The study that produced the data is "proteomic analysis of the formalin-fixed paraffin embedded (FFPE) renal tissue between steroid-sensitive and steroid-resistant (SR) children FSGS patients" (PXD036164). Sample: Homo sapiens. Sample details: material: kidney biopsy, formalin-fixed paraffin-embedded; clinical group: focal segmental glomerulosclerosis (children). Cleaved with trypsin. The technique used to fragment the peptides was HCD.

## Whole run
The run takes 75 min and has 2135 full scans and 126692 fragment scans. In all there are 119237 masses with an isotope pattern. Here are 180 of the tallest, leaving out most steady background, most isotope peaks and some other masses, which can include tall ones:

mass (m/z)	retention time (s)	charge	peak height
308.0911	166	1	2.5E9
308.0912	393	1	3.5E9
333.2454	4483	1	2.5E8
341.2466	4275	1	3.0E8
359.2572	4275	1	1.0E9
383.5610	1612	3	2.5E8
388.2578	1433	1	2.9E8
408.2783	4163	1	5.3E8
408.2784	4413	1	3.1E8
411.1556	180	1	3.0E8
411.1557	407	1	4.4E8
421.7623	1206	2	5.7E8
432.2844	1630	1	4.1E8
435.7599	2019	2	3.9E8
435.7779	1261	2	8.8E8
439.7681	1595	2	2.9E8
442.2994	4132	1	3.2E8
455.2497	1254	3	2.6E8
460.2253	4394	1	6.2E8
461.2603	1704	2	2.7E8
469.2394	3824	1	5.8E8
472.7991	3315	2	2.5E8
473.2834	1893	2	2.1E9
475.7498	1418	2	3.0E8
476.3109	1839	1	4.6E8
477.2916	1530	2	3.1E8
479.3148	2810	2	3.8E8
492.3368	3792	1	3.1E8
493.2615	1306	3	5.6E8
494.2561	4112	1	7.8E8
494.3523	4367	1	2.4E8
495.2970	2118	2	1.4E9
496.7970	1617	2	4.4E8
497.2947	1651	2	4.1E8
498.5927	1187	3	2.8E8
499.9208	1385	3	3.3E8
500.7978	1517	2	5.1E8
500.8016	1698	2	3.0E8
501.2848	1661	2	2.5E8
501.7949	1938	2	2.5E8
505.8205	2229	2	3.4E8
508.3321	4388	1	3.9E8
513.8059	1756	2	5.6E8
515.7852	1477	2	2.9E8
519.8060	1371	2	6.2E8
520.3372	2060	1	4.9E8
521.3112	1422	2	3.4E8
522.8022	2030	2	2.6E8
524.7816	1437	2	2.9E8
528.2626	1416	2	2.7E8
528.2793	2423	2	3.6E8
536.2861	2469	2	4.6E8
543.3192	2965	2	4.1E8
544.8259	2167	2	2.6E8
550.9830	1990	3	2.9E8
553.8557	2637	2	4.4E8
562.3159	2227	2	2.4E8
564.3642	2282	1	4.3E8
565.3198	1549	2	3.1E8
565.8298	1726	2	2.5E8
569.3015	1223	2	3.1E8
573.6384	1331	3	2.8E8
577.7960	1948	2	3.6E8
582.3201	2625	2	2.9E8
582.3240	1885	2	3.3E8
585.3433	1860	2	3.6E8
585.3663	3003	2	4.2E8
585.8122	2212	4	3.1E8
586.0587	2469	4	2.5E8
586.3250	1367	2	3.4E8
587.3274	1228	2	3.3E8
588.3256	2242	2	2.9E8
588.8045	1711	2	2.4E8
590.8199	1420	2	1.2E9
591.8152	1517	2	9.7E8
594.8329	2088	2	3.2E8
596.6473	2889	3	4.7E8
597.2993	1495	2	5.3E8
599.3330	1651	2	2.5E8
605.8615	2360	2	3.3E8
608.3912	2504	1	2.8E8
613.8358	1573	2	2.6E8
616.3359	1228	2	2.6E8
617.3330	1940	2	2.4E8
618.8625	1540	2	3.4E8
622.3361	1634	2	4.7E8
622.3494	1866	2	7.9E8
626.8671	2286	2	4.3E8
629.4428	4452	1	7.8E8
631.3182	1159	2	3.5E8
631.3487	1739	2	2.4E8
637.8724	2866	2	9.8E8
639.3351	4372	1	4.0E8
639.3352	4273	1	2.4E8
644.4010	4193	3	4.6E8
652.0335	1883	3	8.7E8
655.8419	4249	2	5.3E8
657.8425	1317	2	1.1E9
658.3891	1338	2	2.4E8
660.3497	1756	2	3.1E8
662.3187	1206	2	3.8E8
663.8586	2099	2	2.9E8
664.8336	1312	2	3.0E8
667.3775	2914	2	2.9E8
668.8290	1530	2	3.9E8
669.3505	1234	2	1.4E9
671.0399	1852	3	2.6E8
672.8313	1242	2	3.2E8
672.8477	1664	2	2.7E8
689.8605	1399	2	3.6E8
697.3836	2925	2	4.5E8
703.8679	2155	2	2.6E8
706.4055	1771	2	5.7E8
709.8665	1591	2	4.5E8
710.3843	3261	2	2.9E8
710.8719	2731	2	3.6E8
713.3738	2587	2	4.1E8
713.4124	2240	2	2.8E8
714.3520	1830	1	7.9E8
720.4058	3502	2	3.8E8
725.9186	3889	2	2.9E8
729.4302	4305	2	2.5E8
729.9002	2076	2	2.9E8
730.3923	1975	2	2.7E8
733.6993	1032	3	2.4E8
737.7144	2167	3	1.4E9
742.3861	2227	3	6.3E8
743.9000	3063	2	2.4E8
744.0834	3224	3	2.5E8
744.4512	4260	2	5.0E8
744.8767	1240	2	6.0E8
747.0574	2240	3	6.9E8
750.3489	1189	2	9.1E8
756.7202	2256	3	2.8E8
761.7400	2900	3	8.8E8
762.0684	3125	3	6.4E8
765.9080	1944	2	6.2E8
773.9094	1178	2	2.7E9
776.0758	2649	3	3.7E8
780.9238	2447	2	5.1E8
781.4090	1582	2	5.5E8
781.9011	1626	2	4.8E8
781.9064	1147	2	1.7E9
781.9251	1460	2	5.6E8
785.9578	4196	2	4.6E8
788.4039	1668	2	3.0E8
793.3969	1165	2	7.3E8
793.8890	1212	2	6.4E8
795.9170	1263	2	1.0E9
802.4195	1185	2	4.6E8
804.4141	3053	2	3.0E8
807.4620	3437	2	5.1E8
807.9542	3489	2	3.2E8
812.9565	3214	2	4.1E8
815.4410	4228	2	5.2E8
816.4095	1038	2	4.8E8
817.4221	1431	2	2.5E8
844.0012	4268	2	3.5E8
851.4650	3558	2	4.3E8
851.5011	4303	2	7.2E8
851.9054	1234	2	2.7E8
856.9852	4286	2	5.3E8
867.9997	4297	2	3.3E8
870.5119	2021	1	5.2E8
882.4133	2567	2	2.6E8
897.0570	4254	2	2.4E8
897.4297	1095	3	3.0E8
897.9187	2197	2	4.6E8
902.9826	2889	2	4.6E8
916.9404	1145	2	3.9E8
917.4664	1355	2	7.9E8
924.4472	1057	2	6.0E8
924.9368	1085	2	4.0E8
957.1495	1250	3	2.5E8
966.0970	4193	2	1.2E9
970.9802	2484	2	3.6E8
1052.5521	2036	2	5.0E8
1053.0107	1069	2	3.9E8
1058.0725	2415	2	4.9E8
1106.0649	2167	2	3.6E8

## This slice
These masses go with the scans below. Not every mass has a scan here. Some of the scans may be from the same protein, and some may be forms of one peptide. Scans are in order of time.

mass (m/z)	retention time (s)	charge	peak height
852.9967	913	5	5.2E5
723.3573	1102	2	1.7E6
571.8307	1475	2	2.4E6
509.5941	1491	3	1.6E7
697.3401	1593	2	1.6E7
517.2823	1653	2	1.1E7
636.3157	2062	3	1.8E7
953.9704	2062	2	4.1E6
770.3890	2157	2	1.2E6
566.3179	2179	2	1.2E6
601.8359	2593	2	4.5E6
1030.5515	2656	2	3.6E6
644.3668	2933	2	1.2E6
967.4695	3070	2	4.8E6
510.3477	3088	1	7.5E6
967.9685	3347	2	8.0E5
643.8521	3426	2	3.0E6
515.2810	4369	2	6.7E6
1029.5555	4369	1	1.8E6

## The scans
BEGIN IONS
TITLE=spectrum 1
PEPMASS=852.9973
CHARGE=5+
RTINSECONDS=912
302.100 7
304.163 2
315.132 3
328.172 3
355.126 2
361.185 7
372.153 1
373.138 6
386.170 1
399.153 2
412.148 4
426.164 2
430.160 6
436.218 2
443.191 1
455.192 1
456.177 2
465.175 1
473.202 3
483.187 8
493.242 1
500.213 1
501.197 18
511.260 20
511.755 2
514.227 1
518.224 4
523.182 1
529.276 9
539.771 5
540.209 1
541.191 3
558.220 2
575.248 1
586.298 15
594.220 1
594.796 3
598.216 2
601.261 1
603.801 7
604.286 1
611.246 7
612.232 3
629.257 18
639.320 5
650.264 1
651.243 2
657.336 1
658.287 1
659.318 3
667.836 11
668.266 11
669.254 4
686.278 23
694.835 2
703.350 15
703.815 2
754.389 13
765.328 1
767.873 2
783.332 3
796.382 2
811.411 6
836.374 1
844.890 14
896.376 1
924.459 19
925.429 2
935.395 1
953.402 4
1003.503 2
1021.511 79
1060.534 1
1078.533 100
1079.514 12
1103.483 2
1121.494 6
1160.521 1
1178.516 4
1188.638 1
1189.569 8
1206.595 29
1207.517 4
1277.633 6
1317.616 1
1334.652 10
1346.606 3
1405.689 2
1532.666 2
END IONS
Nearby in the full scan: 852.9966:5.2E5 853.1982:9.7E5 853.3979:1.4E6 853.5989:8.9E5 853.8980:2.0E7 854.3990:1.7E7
Suggested sequence: none found

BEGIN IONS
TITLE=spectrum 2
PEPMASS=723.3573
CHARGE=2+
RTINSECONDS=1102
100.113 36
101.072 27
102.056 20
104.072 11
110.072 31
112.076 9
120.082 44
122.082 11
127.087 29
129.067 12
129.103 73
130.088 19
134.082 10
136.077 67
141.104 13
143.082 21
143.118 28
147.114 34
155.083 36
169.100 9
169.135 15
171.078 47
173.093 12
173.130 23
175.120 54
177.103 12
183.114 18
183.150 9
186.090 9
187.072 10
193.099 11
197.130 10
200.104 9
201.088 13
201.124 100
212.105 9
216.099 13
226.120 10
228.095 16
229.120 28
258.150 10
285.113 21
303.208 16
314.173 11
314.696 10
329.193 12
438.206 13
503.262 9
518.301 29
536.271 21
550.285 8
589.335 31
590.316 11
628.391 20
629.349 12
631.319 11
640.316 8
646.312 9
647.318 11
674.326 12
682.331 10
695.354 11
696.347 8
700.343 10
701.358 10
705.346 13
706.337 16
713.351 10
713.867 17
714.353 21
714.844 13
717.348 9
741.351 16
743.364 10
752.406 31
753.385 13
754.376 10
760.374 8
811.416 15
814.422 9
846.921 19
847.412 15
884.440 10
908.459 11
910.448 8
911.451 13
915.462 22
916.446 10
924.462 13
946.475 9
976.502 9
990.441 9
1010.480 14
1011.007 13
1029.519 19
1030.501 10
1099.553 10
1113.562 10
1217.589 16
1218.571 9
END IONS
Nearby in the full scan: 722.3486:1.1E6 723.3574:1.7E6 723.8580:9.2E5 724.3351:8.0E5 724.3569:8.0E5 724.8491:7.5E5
Suggested sequence: DISTNYYASQK[+27.9949]K
Match confidence: good, 90%
From: Endoplasmin (HSP90B1, P14625)
Peak assignments:
ion	m/z
imm(Q)	101.072
y1-H2O	129.103
y1-NH3	130.088
imm(Y)	136.077
y1	147.114
a2	201.124
b2	229.120
y2	303.208
y4	518.301
y5	589.335
precursor-H2O^2	714.353
precursor-NH3^2	714.844
y6	752.406
y7	915.462
y8	1029.519
y10	1217.589

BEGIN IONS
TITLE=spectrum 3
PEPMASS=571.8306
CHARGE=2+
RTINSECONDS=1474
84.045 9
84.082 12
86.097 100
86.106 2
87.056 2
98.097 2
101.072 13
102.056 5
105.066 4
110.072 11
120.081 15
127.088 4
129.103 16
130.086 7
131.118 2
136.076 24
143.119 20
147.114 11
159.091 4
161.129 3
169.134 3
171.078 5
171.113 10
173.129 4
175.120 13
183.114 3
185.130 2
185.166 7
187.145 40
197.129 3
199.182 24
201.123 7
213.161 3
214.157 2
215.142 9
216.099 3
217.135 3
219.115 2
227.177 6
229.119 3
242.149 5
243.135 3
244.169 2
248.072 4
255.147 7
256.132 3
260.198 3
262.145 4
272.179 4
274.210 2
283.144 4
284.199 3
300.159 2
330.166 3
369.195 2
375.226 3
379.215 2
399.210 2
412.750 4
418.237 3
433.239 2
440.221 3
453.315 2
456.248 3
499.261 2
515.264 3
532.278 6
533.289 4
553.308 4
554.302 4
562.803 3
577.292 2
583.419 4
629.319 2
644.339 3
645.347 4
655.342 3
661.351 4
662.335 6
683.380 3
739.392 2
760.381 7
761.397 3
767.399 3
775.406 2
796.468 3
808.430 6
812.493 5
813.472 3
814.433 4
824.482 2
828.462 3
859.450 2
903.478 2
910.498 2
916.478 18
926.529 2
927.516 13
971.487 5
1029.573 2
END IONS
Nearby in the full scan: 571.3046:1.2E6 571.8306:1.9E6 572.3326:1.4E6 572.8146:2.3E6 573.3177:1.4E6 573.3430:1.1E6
Suggested sequence: IIGVDINK[+27.9949]DK
Match confidence: fair, 75%
From: Alcohol dehydrogenase class-3 (ADH5, P11766), if the peptide is right
Peak assignments:
ion	m/z
imm(K-NH3)	84.082
imm(L/I)	86.097
imm(N)	87.056
y1-H2O	129.103
y1-NH3	130.086
y1	147.114
a2	199.182
b2	227.177
y2	262.145
b3	284.199
y3	418.237
y4	532.278
y5	645.347
y6	760.381
y7	859.450
y8	916.478
y9	1029.573

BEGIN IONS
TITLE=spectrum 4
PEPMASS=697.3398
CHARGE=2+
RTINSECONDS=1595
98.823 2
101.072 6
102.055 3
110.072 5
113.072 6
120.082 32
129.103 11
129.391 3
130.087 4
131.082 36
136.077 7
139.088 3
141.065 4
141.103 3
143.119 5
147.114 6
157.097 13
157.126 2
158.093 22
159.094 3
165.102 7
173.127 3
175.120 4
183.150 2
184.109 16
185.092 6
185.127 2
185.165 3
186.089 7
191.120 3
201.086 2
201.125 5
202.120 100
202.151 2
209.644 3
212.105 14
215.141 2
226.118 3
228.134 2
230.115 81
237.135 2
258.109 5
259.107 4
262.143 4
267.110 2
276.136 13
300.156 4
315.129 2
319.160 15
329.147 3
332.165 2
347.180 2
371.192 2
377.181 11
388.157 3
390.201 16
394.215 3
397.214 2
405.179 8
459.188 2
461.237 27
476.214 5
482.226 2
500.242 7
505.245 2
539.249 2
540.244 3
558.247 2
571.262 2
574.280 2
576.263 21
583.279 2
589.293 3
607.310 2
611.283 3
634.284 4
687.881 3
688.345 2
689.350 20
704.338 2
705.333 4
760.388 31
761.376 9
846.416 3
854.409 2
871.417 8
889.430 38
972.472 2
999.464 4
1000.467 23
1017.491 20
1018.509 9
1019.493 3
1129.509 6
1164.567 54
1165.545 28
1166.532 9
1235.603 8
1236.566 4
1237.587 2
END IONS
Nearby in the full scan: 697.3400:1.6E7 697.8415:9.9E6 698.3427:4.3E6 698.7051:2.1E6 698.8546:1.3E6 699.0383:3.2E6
Suggested sequence: [+57.0215]-TAFQEALDAAGDK
Match confidence: good, 85%
From: Thioredoxin (TXN, P10599)
Peak assignments:
ion	m/z
imm(Q)	101.072
imm(E)	102.055
imm(F)	120.082
y1-H2O	129.103
y1-NH3	130.087
a1	131.082
y1	147.114
int. EA	201.086
a2	202.120
b2-H2O	212.105
b2	230.115
int. QE	258.109
y2	262.143
int. FQ	276.136
int. ALD	300.156
int. DAAG	315.129
y3	319.160
int. QEA	329.147
int. ALDA	371.192
b3	377.181
y4	390.201
int. FQE	405.179
y5	461.237
int. AFQE	476.214
y10-H2O^2	500.242
b4	505.245
y6-H2O	558.247
y11-NH3^2	574.280
y6	576.263
b5	634.284
precursor-H2O^2	688.345
y7	689.350
b6	705.333
y8	760.388
y9-H2O	871.417
y9	889.430
y10-H2O	999.464
y10-NH3	1000.467
y10	1017.491
y11	1164.567
y12	1235.603

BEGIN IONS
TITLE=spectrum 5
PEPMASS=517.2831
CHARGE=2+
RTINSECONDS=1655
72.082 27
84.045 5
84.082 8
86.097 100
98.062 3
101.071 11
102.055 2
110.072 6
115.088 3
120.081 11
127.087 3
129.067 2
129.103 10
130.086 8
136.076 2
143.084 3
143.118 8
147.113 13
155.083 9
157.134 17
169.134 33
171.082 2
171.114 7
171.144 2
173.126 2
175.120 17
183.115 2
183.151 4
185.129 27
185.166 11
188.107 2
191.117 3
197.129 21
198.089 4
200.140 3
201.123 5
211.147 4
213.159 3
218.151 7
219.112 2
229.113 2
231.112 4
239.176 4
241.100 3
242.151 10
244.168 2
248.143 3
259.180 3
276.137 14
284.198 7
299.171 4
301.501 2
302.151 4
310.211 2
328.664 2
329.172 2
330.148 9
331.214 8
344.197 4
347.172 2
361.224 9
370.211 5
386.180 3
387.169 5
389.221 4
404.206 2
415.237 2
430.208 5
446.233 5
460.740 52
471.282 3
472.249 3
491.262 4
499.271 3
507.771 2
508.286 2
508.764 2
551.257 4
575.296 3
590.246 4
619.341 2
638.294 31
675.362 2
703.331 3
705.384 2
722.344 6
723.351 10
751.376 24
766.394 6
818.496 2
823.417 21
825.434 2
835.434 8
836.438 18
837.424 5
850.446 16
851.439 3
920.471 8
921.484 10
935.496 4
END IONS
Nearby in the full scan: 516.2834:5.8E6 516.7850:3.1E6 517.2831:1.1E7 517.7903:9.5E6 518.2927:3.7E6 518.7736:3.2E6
Suggested sequence: IPGFQC[+57.0215]LAK
Match confidence: firm, 99%
From: Serine hydrolase RBBP9 (RBBP9, O75884)
Peak assignments:
ion	m/z
imm(Q-NH3)	84.045
imm(K-NH3)	84.082
imm(L/I)	86.097
imm(Q)	101.071
imm(F)	120.081
y1-H2O	129.103
y1-NH3	130.086
y1	147.113
a2	183.151
y2-H2O	200.140
y2-NH3	201.123
b2	211.147
y2	218.151
int. PGF	302.151
b4	415.237
int. PGFQ	430.208
y8^2	460.740
y4	491.262
precursor-NH3^2	508.764
int. PGFQC[+57.0215]	590.246
b6	703.331
y6	766.394
y7	823.417
y8	920.471

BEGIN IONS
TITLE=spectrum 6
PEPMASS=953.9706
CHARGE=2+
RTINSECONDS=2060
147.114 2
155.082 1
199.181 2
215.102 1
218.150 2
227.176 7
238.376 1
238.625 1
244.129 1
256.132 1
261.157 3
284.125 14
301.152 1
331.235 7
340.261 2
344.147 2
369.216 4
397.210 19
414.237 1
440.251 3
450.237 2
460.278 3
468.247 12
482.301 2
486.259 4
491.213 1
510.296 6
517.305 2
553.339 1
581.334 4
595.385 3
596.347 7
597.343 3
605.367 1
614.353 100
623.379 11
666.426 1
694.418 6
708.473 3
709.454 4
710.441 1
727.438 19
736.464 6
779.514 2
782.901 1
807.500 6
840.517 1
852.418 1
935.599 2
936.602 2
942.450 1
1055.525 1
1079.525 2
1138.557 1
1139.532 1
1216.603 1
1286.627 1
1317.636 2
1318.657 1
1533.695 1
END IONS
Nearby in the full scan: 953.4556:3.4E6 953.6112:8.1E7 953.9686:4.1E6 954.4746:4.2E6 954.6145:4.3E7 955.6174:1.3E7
Suggested sequence: VDEFVTHNLSFDEINK
Match confidence: good, 90%
From: Alcohol dehydrogenase class-3 (ADH5, P11766)
Peak assignments:
ion	m/z
y1	147.114
b2	215.102
y2-NH3	244.129
y2	261.157
b3	344.147
y4-NH3	486.259
b4	491.213
y7	852.418
b8	942.450
b9	1055.525
y9	1079.525
y10	1216.603
y11	1317.636
b13	1533.695

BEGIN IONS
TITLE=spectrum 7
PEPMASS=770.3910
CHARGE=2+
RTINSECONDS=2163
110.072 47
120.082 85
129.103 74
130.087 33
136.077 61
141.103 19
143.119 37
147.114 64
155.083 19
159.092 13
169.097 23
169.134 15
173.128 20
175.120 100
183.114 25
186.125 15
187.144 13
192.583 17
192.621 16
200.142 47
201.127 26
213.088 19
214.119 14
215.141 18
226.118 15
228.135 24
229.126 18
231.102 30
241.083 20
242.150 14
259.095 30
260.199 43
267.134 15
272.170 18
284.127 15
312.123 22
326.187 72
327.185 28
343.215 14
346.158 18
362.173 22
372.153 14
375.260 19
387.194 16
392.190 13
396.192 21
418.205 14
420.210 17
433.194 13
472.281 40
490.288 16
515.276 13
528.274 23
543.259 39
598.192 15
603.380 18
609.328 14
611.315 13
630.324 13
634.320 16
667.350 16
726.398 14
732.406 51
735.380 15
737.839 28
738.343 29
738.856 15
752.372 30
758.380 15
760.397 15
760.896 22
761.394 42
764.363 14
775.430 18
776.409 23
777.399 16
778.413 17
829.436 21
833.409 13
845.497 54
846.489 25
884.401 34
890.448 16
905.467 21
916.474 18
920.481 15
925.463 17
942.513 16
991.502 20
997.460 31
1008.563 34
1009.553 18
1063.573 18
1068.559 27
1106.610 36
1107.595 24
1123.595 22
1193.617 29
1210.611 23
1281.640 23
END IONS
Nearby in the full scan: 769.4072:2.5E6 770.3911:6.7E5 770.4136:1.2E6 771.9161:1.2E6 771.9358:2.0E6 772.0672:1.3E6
Suggested sequence: none found

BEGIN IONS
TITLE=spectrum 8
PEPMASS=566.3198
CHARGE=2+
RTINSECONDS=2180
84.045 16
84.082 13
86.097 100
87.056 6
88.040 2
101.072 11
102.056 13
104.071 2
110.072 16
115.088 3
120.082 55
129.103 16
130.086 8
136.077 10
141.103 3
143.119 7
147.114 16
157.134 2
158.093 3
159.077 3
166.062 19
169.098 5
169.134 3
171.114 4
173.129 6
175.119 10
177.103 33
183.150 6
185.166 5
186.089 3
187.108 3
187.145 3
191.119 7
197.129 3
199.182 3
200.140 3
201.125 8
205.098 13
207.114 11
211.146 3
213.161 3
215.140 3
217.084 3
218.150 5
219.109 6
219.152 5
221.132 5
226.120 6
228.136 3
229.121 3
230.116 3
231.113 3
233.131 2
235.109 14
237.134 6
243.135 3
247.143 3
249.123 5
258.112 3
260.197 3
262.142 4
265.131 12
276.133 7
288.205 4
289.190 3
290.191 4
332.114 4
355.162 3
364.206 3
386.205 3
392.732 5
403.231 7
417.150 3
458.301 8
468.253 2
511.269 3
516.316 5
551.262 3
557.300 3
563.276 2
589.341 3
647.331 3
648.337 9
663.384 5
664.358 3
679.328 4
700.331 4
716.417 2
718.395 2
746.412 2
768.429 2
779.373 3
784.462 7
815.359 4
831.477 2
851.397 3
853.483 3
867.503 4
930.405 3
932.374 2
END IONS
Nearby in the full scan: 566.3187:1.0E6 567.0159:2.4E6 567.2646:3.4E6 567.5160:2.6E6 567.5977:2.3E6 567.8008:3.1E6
Suggested sequence: [+27.9949]-HVVFYPTLK
Match confidence: fair, 75%
From: Chitinase domain-containing protein 1 (CHID1, Q9BWS9), if the peptide is right
Peak assignments:
ion	m/z
imm(K-NH3)	84.082
imm(L/I)	86.097
imm(H)	110.072
imm(F)	120.082
y1-H2O	129.103
y1-NH3	130.086
imm(Y)	136.077
y1	147.114
b1	166.062
a2	237.134
y2	260.197
b2	265.131
y4	458.301
b4	511.269
y6	768.429
y7	867.503

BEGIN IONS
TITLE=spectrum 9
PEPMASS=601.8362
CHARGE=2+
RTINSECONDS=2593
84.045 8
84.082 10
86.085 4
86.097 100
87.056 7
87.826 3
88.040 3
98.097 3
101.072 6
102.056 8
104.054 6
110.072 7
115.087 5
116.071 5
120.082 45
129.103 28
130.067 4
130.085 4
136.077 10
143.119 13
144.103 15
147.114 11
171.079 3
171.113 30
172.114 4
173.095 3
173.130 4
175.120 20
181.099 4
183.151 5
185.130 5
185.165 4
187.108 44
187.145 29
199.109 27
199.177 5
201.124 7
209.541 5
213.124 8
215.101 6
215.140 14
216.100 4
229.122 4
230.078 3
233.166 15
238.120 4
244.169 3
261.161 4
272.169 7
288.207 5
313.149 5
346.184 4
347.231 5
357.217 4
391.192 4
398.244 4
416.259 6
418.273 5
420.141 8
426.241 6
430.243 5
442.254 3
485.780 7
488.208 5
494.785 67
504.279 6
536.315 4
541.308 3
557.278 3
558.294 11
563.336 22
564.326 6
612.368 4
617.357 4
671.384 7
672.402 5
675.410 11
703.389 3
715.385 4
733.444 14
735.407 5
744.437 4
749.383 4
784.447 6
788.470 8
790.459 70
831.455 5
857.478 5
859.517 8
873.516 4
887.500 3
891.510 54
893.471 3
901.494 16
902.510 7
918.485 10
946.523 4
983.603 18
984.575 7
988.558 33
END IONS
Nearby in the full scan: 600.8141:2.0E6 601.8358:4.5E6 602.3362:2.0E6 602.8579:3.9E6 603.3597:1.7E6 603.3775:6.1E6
Suggested sequence: DVPTGGIFQLR
Match confidence: firm, 99%
From: Kinesin-like protein KIF13B (KIF13B, Q9NQT8)
Peak assignments:
ion	m/z
imm(Q-NH3)	84.045
imm(L/I)	86.097
a1	88.040
imm(Q)	101.072
imm(F)	120.082
int. GI-CO	143.119
int. GI	171.113
y1	175.120
int. PT-H2O	181.099
a2	187.108
int. PT	199.109
b2	215.101
int. TGG	216.100
int. IF-CO	233.166
int. IF	261.161
y2	288.207
y3	416.259
y9-H2O^2	485.780
y9^2	494.785
y4	563.336
y6	733.444
y7	790.459
y8-H2O	873.516
y8	891.510
y9	988.558

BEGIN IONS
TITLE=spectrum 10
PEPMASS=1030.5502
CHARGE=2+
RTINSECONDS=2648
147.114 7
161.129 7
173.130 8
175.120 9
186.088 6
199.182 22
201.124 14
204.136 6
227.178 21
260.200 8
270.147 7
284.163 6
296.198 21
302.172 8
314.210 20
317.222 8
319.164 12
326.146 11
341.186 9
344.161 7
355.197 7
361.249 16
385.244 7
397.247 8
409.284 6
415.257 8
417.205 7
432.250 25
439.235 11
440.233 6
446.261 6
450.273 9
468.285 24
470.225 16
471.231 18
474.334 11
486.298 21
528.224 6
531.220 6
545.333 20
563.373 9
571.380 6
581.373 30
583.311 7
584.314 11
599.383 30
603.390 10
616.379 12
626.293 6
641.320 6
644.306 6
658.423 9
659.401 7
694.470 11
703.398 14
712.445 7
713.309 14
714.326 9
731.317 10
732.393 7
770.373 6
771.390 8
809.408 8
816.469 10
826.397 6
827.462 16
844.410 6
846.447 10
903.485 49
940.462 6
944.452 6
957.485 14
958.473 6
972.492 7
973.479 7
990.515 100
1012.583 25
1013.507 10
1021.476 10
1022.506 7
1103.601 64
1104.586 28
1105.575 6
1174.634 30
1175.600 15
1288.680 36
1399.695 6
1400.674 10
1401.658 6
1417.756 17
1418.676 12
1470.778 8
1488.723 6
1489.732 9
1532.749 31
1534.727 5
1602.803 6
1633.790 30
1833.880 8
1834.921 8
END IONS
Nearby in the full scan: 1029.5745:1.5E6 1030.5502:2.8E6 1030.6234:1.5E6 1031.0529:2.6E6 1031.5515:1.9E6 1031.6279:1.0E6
Suggested sequence: no peptide assigned

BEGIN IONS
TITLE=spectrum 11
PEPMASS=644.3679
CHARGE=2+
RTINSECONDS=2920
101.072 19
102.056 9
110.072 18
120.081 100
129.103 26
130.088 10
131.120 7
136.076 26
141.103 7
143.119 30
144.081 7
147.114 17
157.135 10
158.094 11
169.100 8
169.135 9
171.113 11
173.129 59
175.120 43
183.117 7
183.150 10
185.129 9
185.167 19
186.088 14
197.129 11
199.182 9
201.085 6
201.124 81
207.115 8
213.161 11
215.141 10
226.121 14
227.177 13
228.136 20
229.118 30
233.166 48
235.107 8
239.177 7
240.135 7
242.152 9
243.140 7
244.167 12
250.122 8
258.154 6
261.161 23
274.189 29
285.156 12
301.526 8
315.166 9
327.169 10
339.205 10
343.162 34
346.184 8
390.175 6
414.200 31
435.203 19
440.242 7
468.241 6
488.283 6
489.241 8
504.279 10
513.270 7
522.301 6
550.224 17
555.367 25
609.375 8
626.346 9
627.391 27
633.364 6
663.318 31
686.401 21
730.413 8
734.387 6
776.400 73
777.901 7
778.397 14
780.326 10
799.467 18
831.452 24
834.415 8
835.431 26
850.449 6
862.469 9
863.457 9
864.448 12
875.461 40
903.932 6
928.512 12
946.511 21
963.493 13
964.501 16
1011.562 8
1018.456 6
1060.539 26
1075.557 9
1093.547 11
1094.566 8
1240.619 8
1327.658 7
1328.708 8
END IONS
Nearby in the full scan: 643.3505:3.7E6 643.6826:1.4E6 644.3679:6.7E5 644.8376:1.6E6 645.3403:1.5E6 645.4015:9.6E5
Suggested sequence: LVM[+15.9949]ELMPIGLR
Match confidence: good, 90%
From: Sodium/mannose cotransporter SLC5A10 (SLC5A10, A0PJK1)
Peak assignments:
ion	m/z
imm(E)	102.056
y1-NH3	158.094
y1	175.120
a2	185.167
b2	213.161
b4	489.241
y5	555.367
y6	686.401
y8	928.512
y9	1075.557
Probably mixed in: DINAVLIDMER/2 at m/z 644.84, with b2 229.118, b3 343.162, b4 414.200, y3 435.203, b5 513.270, y5 663.318, y6 776.400, y8 946.511

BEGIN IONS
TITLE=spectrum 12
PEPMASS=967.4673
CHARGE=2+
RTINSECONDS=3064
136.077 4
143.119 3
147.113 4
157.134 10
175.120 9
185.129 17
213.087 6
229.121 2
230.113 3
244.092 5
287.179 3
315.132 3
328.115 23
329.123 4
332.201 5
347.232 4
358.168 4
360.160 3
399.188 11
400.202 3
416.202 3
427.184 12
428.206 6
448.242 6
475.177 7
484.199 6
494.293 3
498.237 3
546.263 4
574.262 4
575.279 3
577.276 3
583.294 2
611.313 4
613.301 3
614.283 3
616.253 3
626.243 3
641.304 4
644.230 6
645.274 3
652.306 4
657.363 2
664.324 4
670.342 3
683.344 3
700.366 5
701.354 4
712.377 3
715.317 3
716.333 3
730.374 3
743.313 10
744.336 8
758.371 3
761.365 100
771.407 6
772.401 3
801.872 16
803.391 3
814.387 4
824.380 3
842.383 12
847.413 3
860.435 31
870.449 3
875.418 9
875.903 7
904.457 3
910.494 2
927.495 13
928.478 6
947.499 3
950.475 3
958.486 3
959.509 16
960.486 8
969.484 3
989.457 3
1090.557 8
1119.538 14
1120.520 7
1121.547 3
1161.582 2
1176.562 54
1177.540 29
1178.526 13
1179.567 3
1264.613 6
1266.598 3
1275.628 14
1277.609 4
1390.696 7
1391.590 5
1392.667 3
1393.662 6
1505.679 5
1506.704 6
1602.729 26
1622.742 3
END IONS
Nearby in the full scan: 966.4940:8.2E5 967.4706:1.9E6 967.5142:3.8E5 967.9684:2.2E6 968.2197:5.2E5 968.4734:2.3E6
Suggested sequence: ALFPDDVGC[+57.0215]VVPSEC[+57.0215]LR
Match confidence: firm, 99%
From: Sodium/mannose cotransporter SLC5A10 (SLC5A10, A0PJK1)
Peak assignments:
ion	m/z
a2	157.134
y1	175.120
b2	185.129
int. PD	213.087
int. PDD	328.115
b3	332.201
int. FPD	360.160
int. VGC[+57.0215]V	416.202
int. PDDV	427.184
y3	448.242
y4	577.276
b6-H2O	641.304
y5	664.324
y6-NH3	744.336
b7	758.371
y6	761.365
y14^2	801.872
y7	860.435
y15^2	875.418
y8	959.509
y9	1119.538
y10	1176.562
y11	1275.628
y13	1505.679
y14	1602.729

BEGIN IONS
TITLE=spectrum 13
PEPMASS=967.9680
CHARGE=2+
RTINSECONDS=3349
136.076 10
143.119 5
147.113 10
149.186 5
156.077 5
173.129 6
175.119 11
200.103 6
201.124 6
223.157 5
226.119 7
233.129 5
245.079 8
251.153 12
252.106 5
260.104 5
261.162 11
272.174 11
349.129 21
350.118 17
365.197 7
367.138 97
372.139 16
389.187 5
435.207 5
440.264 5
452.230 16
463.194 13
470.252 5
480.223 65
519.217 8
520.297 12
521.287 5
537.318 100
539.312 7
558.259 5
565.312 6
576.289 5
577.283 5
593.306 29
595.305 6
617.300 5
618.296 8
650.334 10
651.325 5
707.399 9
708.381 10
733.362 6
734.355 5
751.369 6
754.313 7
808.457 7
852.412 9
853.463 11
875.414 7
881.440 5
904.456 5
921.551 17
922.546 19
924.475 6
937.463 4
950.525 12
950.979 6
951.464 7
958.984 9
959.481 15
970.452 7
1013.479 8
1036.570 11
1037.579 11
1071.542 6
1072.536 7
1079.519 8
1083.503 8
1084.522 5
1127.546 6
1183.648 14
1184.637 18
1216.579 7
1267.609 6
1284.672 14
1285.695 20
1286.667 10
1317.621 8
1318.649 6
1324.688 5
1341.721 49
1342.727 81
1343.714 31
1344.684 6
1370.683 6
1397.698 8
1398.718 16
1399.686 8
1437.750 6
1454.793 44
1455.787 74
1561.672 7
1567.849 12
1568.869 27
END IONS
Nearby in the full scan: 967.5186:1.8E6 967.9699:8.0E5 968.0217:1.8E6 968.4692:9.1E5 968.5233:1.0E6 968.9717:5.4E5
Suggested sequence: [+27.9949]-VDEFVTHNLSFDEINK
Match confidence: tentative, 40%
From: Alcohol dehydrogenase class-3 (ADH5, P11766), if the peptide is right
Peak assignments:
ion	m/z
y1	147.113
b3	372.139
b4	519.217
y7	852.412
y9	1079.519
b9	1083.503
y10	1216.579
b11	1317.621
y12-H2O	1398.718
y12-NH3	1399.686
b13	1561.672

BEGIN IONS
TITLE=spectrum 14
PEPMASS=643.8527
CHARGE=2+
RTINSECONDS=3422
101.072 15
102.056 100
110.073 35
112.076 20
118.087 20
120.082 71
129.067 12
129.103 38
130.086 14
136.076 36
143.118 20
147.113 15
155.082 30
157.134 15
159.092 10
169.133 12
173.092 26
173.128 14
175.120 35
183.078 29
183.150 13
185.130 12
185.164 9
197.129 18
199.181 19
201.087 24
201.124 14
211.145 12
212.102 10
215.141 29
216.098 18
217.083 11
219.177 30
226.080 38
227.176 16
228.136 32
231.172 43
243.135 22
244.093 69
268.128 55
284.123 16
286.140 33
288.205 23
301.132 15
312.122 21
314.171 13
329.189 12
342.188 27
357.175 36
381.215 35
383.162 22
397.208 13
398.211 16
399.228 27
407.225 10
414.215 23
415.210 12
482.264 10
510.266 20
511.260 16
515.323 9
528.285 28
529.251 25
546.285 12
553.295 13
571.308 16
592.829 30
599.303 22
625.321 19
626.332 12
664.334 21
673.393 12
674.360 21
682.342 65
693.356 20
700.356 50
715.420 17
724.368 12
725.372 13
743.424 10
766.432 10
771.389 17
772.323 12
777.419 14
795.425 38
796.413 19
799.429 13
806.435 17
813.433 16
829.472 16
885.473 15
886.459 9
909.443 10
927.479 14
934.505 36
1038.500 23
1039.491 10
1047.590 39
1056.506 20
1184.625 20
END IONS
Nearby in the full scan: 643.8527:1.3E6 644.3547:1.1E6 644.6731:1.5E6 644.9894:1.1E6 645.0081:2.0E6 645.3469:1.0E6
Suggested sequence: [+27.9949]-EKLEATINELV
Match confidence: fair, 75%
Runners-up: EK[+27.9949]LEATINELV [speculative, 15%]
Localization is not certain.
From: Thioredoxin (TXN, P10599)
Peak assignments for the leading candidate:
ion	m/z
imm(E)	102.056
y1	118.087
y2	231.172
b2-H2O	268.128
b2	286.140
int. LEA	314.171
b3-H2O	381.215
b7-H2O^2	398.211
b3	399.228
b7^2	407.225
b4-H2O	510.266
a5	571.308
b5	599.303
b6-H2O	682.342
b6	700.356
b7-H2O	795.425
b7-NH3	796.413
b7	813.433
b8	927.479
b9-H2O	1038.500
b9-NH3	1039.491
b9	1056.506

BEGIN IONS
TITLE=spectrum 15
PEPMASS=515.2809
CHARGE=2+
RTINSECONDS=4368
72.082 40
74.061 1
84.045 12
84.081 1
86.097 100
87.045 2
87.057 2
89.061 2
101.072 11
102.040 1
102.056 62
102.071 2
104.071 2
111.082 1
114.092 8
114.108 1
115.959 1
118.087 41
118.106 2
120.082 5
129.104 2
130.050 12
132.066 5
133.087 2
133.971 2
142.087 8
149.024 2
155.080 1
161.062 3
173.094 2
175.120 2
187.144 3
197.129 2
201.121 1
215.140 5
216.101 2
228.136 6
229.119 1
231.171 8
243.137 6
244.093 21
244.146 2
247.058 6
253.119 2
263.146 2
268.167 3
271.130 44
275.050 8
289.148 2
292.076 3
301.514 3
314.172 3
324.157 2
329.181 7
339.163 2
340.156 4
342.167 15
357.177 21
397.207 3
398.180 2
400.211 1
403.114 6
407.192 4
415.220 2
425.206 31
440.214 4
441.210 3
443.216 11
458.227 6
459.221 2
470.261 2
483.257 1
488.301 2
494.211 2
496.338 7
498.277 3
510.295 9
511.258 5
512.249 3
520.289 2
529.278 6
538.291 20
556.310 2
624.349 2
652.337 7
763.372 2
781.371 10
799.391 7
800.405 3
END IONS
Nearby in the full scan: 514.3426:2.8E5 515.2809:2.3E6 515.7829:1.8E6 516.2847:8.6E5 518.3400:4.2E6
Suggested sequence: [+27.9949]-LEATINELV
Match confidence: good, 90%
From: Thioredoxin (TXN, P10599)
Peak assignments:
ion	m/z
imm(V)	72.082
imm(T)	74.061
imm(E-H2O)	84.045
imm(L/I)	86.097
imm(N)	87.057
imm(E)	102.056
a1	114.092
y1	118.087
b1	142.087
int. AT	173.094
int. TI-CO	187.144
int. TI-H2O	197.129
int. TI	215.140
int. IN	228.136
y2	231.171
a2	243.137
int. NE	244.093
b2-H2O	253.119
b2	271.130
a3	314.172
b3-H2O	324.157
int. TIN	329.181
b3	342.167
int. INE	357.177
a4	415.220
b4-H2O	425.206
b4	443.216
int. TINE	458.227
int. INEL	470.261
b5-H2O	538.291
b6-H2O	652.337
b7-H2O	781.371
b7	799.391

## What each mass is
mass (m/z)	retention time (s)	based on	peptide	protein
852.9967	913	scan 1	unassigned	-
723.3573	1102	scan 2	DISTNYYASQK[+27.9949]K	HSP90B1
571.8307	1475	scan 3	IIGVDINK[+27.9949]DK (uncertain)	ADH5, if the peptide is right
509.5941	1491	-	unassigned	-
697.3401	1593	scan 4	[+57.0215]-TAFQEALDAAGDK	TXN
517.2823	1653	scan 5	IPGFQC[+57.0215]LAK	RBBP9
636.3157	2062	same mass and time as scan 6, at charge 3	VDEFVTHNLSFDEINK	ADH5
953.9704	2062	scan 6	VDEFVTHNLSFDEINK	ADH5
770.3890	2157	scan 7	unassigned	-
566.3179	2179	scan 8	[+27.9949]-HVVFYPTLK (uncertain)	CHID1, if the peptide is right
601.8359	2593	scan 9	DVPTGGIFQLR	KIF13B
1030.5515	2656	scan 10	unassigned	-
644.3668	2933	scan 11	LVM[+15.9949]ELMPIGLR	SLC5A10
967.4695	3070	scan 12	ALFPDDVGC[+57.0215]VVPSEC[+57.0215]LR	SLC5A10
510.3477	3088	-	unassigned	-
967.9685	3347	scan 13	[+27.9949]-VDEFVTHNLSFDEINK (only a guess)	ADH5, if the peptide is right
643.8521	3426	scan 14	[+27.9949]-EKLEATINELV (site uncertain)	TXN
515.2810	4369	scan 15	[+27.9949]-LEATINELV	TXN
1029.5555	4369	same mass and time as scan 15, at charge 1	[+27.9949]-LEATINELV	TXN

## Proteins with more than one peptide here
- Scans 4, 14 and 15: 3 peptides of Thioredoxin (TXN, P10599). These scans cover residues 9-21 and 95-105 of its 105 residues.
- Scans 11 and 12: 2 peptides of Sodium/mannose cotransporter SLC5A10 (SLC5A10, A0PJK1). These scans cover residues 324-340 and 356-366 of its 596 residues.